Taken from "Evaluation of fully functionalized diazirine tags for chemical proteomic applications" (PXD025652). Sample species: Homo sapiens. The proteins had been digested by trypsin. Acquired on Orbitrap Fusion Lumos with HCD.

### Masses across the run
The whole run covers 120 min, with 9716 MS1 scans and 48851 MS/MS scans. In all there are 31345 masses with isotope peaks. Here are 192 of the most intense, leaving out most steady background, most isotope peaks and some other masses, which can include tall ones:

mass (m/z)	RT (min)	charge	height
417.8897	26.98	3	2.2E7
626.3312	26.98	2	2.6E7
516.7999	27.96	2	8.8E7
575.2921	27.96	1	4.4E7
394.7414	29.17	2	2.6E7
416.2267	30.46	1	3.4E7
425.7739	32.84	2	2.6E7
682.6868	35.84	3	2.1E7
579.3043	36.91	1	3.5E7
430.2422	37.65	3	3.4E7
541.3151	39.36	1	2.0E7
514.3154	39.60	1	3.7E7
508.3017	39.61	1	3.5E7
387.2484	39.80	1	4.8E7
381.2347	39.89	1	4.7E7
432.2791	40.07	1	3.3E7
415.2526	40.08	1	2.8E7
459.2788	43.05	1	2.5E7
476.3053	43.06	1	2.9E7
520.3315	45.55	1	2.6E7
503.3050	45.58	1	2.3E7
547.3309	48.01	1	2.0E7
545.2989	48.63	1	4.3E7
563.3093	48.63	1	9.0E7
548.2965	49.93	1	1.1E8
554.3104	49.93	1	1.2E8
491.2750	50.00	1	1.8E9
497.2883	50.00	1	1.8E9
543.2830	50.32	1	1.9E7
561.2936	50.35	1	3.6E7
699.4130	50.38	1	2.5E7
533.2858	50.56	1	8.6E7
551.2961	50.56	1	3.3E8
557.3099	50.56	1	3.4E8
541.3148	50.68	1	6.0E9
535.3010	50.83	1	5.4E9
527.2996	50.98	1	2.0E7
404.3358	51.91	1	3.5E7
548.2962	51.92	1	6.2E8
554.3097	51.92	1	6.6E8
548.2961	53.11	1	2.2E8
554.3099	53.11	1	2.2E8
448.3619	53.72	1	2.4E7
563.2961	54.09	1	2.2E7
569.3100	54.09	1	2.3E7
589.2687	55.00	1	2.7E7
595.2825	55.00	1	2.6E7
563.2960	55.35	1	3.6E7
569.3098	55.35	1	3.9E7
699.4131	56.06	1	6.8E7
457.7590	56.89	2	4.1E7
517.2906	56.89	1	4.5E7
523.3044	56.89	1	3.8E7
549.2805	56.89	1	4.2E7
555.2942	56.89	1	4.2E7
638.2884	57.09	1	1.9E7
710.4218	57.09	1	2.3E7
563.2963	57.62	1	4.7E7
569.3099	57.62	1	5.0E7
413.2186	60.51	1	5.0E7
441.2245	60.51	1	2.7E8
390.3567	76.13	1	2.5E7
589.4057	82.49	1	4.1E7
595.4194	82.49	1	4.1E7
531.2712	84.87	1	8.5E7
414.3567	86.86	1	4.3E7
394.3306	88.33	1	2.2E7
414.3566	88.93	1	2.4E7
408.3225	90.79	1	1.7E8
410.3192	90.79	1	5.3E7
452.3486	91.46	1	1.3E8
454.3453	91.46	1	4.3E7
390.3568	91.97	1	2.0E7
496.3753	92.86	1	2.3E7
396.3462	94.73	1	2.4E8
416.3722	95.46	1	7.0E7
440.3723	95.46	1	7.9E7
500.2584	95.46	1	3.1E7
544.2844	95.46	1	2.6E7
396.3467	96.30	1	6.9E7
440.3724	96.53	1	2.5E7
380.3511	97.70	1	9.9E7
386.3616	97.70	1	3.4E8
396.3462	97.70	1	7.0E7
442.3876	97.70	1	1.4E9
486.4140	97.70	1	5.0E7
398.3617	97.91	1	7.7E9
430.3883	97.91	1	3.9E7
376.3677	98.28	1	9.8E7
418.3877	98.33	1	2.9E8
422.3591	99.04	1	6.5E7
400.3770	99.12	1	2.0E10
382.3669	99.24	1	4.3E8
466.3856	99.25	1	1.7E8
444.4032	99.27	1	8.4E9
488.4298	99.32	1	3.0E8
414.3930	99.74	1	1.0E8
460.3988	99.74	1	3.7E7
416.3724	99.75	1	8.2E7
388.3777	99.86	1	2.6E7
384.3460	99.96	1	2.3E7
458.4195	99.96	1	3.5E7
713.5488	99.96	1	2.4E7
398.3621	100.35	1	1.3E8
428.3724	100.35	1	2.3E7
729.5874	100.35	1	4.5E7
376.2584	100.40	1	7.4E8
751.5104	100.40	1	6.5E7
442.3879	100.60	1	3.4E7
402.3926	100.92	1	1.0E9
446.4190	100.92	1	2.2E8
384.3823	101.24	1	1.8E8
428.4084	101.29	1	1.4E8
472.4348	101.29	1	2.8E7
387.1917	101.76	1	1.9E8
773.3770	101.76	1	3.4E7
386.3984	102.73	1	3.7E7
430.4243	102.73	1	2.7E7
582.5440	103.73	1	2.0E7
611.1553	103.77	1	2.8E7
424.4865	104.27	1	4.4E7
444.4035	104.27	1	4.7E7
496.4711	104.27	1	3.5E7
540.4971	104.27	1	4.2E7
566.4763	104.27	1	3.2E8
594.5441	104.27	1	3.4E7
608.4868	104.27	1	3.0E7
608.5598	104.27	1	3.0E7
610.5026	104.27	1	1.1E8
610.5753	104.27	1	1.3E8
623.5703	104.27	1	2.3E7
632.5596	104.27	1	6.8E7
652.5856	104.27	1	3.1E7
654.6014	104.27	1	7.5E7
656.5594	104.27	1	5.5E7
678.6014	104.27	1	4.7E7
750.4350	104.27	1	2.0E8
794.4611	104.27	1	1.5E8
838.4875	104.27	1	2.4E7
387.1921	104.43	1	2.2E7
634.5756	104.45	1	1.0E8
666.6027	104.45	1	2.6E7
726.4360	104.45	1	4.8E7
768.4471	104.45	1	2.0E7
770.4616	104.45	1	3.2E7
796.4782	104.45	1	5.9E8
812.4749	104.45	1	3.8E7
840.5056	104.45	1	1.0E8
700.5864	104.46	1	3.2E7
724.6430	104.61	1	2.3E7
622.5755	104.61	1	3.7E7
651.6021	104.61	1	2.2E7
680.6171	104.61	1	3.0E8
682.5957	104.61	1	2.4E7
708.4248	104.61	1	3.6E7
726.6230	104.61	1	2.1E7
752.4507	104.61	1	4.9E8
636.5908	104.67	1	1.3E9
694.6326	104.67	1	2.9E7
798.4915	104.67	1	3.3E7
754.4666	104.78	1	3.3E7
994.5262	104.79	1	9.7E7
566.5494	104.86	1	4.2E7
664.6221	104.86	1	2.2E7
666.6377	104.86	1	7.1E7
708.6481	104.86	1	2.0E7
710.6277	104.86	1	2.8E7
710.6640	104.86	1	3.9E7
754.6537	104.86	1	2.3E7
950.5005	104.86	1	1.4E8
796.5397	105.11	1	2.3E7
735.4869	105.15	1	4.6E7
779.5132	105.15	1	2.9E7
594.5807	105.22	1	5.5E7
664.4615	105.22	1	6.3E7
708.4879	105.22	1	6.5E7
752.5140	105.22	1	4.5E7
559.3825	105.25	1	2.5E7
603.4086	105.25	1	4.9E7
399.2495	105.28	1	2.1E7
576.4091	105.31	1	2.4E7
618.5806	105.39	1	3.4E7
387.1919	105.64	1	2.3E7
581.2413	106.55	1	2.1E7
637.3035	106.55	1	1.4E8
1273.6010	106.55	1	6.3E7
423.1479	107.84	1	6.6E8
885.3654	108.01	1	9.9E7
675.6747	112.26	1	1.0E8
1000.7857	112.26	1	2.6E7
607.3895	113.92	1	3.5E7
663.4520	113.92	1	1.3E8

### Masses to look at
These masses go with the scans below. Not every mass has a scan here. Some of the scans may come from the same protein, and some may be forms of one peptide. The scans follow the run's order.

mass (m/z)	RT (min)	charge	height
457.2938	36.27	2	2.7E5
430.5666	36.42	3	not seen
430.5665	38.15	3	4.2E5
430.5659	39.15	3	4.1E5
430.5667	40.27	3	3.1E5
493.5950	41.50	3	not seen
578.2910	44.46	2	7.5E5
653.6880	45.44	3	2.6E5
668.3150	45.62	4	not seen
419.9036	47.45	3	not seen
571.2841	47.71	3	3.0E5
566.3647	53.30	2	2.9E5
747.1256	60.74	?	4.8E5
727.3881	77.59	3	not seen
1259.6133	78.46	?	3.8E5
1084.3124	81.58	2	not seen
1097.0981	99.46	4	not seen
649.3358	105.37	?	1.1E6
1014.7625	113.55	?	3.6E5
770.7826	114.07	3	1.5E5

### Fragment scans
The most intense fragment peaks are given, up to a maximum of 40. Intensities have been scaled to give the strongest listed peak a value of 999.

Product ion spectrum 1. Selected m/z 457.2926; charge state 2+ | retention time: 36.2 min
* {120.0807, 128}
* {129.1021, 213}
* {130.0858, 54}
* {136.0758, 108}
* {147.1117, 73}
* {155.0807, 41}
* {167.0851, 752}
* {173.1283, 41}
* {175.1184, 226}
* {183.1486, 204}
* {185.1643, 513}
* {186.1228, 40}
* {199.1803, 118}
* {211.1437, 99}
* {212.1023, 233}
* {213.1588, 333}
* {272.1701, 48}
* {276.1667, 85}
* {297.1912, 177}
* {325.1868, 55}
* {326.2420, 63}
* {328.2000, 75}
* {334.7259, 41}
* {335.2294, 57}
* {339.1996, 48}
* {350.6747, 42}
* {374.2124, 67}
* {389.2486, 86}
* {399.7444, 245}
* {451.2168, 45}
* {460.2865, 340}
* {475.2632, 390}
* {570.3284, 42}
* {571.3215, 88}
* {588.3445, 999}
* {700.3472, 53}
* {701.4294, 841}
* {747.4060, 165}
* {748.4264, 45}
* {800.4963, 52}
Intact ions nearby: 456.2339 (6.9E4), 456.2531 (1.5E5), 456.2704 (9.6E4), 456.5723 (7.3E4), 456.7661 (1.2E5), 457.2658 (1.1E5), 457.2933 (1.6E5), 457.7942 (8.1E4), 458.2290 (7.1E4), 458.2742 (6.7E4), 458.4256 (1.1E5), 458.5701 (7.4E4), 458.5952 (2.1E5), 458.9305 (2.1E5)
Ranked matches:
- LVIITAGAR 99%
Assignments:
mz,ion
175.12,y(1)
374.21,y(4)
475.26,y(5)
588.34,y(6)
701.43,y(7)
800.50,y(8)
213.16,b(2)
326.24,b(3)
570.33,y(6)-H2O
571.32,y(6)-NH3
185.16,a(2)
Probable co-eluting peptide: GGPLQALTR (2+), giving b(3) 212.10, y(2) 276.17, b(4) 325.19, y(3) 389.25, y(4) 460.29

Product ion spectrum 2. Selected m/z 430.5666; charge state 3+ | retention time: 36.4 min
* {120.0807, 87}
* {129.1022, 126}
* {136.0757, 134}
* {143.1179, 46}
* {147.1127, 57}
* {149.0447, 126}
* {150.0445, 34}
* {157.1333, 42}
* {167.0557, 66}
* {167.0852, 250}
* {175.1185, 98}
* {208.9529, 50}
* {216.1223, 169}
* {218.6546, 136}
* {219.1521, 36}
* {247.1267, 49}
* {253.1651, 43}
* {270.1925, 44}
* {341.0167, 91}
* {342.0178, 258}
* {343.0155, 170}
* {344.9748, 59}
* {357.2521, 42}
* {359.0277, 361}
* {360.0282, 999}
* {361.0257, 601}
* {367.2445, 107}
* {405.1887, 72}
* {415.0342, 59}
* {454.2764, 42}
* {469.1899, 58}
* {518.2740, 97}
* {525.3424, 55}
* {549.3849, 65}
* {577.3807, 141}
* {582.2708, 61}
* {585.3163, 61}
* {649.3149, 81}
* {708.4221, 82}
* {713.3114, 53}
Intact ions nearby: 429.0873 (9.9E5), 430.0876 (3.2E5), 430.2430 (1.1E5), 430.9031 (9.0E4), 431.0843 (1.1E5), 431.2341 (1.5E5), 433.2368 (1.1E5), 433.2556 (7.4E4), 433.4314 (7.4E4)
Ranked matches:
- LRPPIMIM[+15.9949]M[+15.9949]R 90%
Assignments:
mz,ion
175.12,y(1)
469.19,y(3)
582.27,y(4)
713.31,y(5)
270.19,b(2)
367.24,b(3)
577.38,b(5)
708.42,b(6)
518.27,y(4)-CH4SO
649.31,y(5)-CH4SO
405.19,y(6)-NH3^2
253.17,b(2)-NH3
549.38,a(5)

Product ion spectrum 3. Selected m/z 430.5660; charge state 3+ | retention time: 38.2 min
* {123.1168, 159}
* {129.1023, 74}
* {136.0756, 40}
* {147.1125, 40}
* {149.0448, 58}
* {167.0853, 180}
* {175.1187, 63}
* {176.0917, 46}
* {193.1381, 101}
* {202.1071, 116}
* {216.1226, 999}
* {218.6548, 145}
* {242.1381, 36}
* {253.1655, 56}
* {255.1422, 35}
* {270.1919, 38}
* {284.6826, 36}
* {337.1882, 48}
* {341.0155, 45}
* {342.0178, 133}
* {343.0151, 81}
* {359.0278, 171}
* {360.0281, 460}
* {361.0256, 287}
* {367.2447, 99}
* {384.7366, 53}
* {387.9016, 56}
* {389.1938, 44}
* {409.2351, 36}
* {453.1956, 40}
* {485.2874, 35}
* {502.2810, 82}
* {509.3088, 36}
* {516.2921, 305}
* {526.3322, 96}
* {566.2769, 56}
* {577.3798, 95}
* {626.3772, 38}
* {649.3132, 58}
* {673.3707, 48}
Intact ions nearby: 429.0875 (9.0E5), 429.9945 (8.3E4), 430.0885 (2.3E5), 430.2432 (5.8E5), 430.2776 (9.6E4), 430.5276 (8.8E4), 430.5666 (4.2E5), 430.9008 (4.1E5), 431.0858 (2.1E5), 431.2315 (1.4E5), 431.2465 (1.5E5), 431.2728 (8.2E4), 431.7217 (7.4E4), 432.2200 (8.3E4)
Ranked matches:
- LRPPIM[+15.9949]IM[+15.9949]MR 45%
- LRPPIM[+15.9949]IMM[+15.9949]R 45%
Assignments under the best match:
mz,ion
175.12,y(1)
453.20,y(3)
566.28,y(4)
270.19,b(2)
367.24,b(3)
577.38,b(5)
389.19,y(3)-CH4SO
502.28,y(4)-CH4SO
649.31,y(5)-CH4SO
253.17,b(2)-NH3
409.24,p-CH4SO^3

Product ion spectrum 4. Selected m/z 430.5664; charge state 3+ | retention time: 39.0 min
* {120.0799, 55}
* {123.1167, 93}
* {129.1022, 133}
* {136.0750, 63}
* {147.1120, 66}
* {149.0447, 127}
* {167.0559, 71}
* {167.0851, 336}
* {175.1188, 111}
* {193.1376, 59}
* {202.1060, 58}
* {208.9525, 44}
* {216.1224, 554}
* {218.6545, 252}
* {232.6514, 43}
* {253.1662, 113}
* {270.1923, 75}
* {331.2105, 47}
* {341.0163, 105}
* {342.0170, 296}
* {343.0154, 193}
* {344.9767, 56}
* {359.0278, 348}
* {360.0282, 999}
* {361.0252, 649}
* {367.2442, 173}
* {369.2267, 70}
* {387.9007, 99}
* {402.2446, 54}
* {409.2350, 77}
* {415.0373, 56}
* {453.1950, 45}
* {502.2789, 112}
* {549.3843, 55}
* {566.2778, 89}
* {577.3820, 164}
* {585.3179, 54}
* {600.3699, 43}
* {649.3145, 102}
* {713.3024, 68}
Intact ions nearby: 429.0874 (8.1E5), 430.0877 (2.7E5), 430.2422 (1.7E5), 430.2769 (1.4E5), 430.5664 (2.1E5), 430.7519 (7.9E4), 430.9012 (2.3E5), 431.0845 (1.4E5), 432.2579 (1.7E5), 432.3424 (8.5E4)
Ranked matches:
- LRPPIM[+15.9949]IMM[+15.9949]R 45%
- LRPPIM[+15.9949]IM[+15.9949]MR 45%
Assignments under the best match:
mz,ion
175.12,y(1)
453.20,y(3)
566.28,y(4)
270.19,b(2)
367.24,b(3)
232.65,b(4)^2
577.38,b(5)
502.28,y(4)-CH4SO
649.31,y(5)-CH4SO
253.17,b(2)-NH3
549.38,a(5)
409.24,p-CH4SO^3

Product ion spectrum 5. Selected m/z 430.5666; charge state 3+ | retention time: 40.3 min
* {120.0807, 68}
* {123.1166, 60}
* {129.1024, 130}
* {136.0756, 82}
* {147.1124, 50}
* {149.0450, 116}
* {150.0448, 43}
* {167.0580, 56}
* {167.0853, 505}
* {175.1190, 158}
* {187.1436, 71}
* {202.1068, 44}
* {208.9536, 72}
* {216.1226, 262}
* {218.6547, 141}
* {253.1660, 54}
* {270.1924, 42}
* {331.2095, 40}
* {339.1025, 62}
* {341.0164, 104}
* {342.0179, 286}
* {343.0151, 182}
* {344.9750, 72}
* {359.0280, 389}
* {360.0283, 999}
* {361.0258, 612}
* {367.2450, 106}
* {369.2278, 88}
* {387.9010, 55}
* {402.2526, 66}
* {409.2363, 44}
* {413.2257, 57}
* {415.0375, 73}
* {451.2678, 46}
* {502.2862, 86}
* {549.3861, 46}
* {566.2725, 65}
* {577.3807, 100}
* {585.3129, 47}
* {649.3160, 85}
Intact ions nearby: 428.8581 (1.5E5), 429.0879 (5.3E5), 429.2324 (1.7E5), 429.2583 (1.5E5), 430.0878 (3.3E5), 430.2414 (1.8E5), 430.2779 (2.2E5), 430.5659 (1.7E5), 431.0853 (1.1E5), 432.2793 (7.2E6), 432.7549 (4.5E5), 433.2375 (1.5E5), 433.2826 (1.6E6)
Ranked matches:
- LRPPIM[+15.9949]IM[+15.9949]MR 45%
- LRPPIM[+15.9949]IMM[+15.9949]R 40%
Assignments under the best match:
mz,ion
175.12,y(1)
270.19,b(2)
367.25,b(3)
577.38,b(5)
649.32,y(5)-CH4SO
253.17,b(2)-NH3
549.39,a(5)
409.24,p-CH4SO^3

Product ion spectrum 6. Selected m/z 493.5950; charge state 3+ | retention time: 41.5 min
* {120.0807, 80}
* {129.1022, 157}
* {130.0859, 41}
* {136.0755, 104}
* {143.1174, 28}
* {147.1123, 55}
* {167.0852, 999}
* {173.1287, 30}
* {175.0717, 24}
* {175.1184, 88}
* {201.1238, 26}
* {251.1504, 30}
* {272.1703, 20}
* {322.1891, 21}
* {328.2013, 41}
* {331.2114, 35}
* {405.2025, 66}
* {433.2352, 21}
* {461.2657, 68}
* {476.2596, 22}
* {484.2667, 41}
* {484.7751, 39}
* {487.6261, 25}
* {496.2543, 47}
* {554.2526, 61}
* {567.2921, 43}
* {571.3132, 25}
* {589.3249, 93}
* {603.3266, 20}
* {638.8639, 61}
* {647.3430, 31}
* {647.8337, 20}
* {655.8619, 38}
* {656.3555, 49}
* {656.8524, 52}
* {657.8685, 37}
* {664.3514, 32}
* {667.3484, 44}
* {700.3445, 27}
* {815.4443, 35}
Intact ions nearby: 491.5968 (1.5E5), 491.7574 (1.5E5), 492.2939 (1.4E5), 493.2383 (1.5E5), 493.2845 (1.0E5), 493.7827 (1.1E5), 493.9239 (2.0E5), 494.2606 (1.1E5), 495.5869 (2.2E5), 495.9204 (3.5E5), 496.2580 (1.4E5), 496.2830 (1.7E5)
Ranked matches:
- DSVLRPFPASYAR 99%
Assignments:
mz,ion
175.12,y(1)
496.25,y(4)
567.29,y(5)
664.35,y(6)
589.32,y(10)^2
638.86,y(11)^2
571.31,b(5)
815.44,b(7)
175.07,a(2)
120.08,immonium F
136.08,immonium Y

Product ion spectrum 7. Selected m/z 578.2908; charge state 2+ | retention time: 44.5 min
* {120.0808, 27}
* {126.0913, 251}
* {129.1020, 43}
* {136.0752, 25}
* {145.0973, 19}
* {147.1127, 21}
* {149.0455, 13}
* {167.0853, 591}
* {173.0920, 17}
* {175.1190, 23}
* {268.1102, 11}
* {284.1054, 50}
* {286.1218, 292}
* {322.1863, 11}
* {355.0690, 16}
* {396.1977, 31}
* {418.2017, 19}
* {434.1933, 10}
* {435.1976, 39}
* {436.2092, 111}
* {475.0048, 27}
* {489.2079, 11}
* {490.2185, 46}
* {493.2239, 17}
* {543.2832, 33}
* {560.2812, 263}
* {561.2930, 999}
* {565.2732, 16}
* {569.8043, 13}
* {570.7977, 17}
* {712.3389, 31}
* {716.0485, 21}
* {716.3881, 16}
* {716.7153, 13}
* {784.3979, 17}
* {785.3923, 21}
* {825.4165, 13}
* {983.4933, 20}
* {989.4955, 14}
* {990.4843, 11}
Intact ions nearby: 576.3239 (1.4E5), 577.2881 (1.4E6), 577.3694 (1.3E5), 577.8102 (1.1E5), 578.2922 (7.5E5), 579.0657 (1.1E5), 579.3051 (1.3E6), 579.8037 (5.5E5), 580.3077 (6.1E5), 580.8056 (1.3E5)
Ranked matches:
- TAGTLFGEGFR 80%
Assignments:
mz,ion
175.12,y(1)
322.19,y(2)
565.27,y(5)
712.34,y(6)
825.42,y(7)
983.49,y(9)
173.09,b(2)
145.10,a(2)
120.08,immonium F

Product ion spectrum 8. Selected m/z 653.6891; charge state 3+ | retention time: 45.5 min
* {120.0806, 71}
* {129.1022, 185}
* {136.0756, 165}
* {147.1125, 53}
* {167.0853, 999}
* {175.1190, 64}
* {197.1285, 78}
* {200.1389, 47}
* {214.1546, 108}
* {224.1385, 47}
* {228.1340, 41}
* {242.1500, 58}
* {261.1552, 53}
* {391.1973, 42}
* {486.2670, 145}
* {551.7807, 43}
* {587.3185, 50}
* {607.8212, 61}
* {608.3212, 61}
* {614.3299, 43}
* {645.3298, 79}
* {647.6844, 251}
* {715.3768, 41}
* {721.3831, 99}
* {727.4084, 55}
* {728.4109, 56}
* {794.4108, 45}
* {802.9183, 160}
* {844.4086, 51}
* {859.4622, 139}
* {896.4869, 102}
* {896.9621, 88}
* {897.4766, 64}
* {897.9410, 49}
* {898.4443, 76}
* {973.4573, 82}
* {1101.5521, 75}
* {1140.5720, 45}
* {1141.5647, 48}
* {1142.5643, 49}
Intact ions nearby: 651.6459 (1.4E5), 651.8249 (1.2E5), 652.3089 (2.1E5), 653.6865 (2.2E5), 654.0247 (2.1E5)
Ranked matches:
- QLIYNLLKEEQTPQNK 99%
Assignments:
mz,ion
147.11,y(1)
261.16,y(2)
486.27,y(4)
587.32,y(5)
715.38,y(6)
844.41,y(7)
973.46,y(8)
1101.55,y(9)
607.82,y(10)^2
721.38,y(12)^2
802.92,y(13)^2
859.46,y(14)^2
242.15,b(2)
129.10,y(1)-H2O
794.41,y(13)-NH3^2
224.14,b(2)-H2O
614.33,b(5)-H2O
727.41,b(6)-H2O
214.15,a(2)
647.68,p-H2O^3
200.14,int. NL-CO
228.13,int. NL
391.20,int. IYN
136.08,immonium Y
608.32,y(10)^2+i

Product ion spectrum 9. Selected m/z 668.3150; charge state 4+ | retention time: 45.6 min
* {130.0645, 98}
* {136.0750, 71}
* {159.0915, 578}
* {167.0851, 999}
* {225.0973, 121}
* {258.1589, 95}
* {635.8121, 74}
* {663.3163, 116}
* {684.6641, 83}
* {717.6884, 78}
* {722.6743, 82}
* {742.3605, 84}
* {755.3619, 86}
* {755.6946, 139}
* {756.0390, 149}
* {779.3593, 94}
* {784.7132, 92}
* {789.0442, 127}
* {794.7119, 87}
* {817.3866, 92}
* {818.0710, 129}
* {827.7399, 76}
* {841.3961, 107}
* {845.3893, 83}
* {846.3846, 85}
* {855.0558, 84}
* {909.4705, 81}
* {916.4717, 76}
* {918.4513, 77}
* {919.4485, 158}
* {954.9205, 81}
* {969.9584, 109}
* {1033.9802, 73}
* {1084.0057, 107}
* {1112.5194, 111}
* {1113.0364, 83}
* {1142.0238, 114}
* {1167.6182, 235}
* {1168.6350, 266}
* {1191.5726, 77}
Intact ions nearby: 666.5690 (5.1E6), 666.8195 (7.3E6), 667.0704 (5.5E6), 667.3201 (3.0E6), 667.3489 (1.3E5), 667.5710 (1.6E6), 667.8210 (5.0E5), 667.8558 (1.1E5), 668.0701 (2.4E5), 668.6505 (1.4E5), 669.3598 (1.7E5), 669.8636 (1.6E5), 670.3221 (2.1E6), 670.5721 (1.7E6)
Ranked matches: unidentified

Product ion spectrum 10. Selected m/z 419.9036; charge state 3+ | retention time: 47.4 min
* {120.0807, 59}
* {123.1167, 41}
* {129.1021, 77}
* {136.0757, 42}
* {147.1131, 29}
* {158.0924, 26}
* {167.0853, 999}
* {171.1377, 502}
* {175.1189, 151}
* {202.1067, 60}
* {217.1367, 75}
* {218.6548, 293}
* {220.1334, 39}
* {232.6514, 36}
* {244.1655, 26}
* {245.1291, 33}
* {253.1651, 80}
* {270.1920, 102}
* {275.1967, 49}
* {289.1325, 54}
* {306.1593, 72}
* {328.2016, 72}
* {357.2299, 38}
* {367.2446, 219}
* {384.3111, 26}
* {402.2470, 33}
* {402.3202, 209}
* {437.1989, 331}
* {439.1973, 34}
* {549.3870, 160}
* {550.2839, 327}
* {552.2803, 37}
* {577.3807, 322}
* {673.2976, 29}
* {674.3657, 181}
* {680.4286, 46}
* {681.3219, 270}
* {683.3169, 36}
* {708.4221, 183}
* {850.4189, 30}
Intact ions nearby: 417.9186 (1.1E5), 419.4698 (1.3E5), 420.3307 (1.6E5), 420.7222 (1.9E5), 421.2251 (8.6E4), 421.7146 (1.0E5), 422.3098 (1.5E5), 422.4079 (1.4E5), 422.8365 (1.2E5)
Compared with scan 2, the neutral mass is about 31.99 Da lighter. Recurring here: scan 2's b(2), b(3), b(5), b(6) and y(1). Moved by the same mass: scan 2's y(3) to 437.20, y(4) to 550.28, y(5) to 681.32.
Ranked matches:
- LRPPIMIMMR 99%
Assignments:
mz,ion
175.12,y(1)
306.16,y(2)
437.20,y(3)
550.28,y(4)
681.32,y(5)
270.19,b(2)
367.24,b(3)
232.65,b(4)^2
577.38,b(5)
708.42,b(6)
158.09,y(1)-NH3
289.13,y(2)-NH3
253.17,b(2)-NH3
402.25,b(7)-H2O^2
549.39,a(5)
680.43,a(6)
217.14,int. IM-CO
245.13,int. IM

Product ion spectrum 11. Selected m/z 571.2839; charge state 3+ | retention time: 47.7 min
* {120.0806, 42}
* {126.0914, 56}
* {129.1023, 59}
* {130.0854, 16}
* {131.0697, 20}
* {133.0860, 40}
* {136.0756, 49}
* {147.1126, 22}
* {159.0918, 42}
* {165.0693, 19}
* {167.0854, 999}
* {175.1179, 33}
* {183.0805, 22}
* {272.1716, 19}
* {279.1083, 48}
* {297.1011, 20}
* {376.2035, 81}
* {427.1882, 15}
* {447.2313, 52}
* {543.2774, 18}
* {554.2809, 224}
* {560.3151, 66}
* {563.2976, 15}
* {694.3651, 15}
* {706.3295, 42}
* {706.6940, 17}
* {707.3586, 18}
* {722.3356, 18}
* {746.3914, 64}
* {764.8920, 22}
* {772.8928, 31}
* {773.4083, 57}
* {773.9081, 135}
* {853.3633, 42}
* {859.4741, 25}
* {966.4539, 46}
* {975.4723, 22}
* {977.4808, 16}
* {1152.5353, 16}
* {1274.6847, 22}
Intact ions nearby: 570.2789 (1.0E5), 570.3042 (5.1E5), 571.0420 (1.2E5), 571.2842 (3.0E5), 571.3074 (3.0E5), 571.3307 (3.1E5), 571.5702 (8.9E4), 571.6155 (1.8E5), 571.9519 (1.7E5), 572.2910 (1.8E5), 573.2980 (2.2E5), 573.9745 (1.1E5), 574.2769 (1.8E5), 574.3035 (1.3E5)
Ranked matches:
- RPMSAYM[+15.9949]LWLNASR 95%
Assignments:
mz,ion
175.12,y(1)
447.23,y(4)
560.32,y(5)
746.39,y(6)
859.47,y(7)
543.28,b(5)
706.33,b(6)
853.36,b(7)
427.19,b(7)^2
966.45,b(8)
1152.54,b(9)
136.08,immonium Y
159.09,immonium W

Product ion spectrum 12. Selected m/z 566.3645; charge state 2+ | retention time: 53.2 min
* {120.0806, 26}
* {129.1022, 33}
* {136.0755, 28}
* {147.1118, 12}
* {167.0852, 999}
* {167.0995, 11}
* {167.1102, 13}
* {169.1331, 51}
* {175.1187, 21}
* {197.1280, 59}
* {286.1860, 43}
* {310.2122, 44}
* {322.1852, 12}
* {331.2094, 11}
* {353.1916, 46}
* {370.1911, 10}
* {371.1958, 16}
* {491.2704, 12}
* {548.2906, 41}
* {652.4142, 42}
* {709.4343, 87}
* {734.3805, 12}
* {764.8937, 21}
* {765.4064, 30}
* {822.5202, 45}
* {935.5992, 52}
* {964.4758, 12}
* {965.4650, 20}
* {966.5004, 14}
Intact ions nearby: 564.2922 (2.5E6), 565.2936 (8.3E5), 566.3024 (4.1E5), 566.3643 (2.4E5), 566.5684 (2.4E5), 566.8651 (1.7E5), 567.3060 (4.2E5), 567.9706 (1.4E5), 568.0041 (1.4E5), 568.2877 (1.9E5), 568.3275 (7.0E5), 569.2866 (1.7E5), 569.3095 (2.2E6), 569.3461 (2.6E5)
Ranked matches:
- PVLLGPPLLGR 99%
Assignments:
mz,ion
175.12,y(1)
652.41,y(6)
709.43,y(7)
822.52,y(8)
935.60,y(9)
197.13,b(2)
310.21,b(3)
169.13,a(2)

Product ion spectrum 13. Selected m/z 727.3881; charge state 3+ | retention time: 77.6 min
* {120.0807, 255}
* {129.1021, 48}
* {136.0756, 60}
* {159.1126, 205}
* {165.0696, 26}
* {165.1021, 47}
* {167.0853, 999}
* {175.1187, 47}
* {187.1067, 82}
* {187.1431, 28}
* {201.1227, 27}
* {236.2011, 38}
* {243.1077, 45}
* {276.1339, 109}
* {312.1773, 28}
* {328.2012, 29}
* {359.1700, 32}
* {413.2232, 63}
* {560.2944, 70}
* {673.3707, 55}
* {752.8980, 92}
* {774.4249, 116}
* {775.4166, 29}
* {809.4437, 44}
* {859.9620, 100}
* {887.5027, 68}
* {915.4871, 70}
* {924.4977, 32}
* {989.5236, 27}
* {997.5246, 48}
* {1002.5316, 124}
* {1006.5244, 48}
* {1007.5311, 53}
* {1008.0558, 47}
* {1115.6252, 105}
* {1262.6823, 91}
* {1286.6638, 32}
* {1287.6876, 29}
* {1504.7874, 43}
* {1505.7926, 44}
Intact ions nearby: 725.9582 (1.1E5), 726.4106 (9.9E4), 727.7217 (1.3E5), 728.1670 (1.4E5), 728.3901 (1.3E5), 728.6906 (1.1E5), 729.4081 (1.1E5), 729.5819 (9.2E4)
Ranked matches:
- SVFQTINQFLDLTLFTHR 99%
Assignments:
mz,ion
175.12,y(1)
312.18,y(2)
413.22,y(3)
560.29,y(4)
673.37,y(5)
774.42,y(6)
887.50,y(7)
1002.53,y(8)
1115.63,y(9)
1262.68,y(10)
1504.79,y(12)
752.90,y(12)^2
809.44,y(13)^2
859.96,y(14)^2
997.52,y(16)^2
187.11,b(2)
915.49,y(15)-NH3^2
159.11,a(2)
243.11,int. NQ
276.13,int. FQ
120.08,immonium F
1505.79,y(12)+i

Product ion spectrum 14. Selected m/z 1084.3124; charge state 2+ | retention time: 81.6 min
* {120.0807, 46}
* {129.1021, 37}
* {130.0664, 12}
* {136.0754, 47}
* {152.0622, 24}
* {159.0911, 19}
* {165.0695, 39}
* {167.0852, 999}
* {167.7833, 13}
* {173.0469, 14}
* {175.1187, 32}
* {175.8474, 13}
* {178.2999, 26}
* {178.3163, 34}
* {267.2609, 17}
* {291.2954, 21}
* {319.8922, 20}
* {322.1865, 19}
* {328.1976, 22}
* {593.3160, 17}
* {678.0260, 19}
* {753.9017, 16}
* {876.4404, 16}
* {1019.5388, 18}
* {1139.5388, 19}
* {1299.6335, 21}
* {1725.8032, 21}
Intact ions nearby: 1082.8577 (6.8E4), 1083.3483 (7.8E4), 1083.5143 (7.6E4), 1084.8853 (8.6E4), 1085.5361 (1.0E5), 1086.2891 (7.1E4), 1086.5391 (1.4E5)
Ranked matches: unassigned

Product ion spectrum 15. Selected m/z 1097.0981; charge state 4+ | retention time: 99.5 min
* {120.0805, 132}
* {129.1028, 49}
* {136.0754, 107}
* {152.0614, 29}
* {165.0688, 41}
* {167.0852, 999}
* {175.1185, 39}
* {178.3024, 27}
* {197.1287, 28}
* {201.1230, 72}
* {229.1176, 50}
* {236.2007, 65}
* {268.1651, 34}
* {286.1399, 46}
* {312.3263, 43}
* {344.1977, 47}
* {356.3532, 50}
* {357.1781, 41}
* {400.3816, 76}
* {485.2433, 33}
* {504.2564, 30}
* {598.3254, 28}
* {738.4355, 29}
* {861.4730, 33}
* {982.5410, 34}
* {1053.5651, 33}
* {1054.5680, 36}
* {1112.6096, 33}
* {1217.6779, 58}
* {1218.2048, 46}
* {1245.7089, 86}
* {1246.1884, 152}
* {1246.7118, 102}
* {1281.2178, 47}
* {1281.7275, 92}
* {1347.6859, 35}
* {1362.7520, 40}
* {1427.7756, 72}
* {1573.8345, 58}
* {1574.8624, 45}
Ranked matches:
- DLGAQISWVTVFLTEYAGPLFIYLLFYFRVPFIYGHK selected as M+1 90%
Assignments:
mz,ion
504.26,y(4)
861.47,y(7)
1573.83,y(12)
1245.71,y(20)^2
1281.22,y(21)^2
1362.75,y(22)^2
229.12,b(2)
286.14,b(3)
357.18,b(4)
485.24,b(5)
598.33,b(6)
129.10,y(1)-H2O
201.12,a(2)
268.17,int. GPL
344.20,int. VPF
120.08,immonium F
136.08,immonium Y
1281.73,y(21)^2+i

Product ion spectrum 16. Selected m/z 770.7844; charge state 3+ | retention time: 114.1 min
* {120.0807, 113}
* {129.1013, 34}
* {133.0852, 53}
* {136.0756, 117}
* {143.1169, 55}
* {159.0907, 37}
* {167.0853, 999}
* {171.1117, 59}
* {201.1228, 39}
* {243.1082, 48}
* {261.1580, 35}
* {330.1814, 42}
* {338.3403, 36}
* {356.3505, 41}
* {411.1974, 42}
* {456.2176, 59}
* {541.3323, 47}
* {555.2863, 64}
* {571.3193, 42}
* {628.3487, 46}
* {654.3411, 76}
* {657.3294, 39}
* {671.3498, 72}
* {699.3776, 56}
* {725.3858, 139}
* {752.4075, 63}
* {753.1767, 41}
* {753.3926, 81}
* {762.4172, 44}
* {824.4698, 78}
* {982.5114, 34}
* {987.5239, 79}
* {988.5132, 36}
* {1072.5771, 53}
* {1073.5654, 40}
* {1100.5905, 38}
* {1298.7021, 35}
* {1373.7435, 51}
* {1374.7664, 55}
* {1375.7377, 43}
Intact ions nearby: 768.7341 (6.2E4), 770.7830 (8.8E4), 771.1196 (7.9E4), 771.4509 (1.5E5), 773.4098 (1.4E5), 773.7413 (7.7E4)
Ranked matches:
- AVVTGLLALSTLALYVAVVNVHS 90%
Assignments:
mz,ion
243.11,y(2)
456.22,y(4)
555.29,y(5)
725.39,y(7)
824.47,y(8)
987.52,y(9)
1100.59,y(10)
171.11,b(2)
541.33,b(6)
143.12,a(2)
136.08,immonium Y

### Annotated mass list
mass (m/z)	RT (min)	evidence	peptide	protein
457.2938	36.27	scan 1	LVIITAGAR	LDHA (or a close relative)
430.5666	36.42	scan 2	LRPPIMIM[+15.9949]M[+15.9949]R	CYP51A1
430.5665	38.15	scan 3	LRPPIM[+15.9949]IM[+15.9949]MR (site uncertain)	CYP51A1
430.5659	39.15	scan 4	LRPPIM[+15.9949]IMM[+15.9949]R (site uncertain)	CYP51A1
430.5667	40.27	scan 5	LRPPIM[+15.9949]IM[+15.9949]MR (site uncertain)	CYP51A1
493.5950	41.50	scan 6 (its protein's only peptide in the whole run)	DSVLRPFPASYAR	PARP16 (rests on one peptide)
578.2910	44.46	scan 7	TAGTLFGEGFR (uncertain)	ATAD3A (or a close relative), if the peptide is right
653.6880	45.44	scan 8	QLIYNLLKEEQTPQNK	LDHA
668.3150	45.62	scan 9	unlabelled	-
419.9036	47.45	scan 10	LRPPIMIMMR	CYP51A1
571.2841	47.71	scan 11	RPMSAYM[+15.9949]LWLNASR	SSRP1
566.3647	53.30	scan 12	PVLLGPPLLGR	SLC16A1
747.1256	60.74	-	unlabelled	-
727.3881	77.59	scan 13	SVFQTINQFLDLTLFTHR	SLC16A1
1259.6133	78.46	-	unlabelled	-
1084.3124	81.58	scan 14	unlabelled	-
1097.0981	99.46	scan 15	DLGAQISWVTVFLTEYAGPLFIYLLFYFRVPFIYGHK selected as M+1	TECR
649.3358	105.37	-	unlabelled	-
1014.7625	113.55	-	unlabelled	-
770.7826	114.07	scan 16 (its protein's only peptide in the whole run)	AVVTGLLALSTLALYVAVVNVHS	TMEM147 (rests on one peptide)

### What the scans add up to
- Scans 1 and 8: 2 peptides of L-lactate dehydrogenase A chain (LDHA, P00338). These scans cover residues 7-22 and 91-99 of its 332 residues. 1 of the peptides could also come from a close relative.
- Scans 12 and 13: 2 peptides of Monocarboxylate transporter 1 (SLC16A1, P53985). These scans cover residues 244-261 and 401-411 of its 500 residues.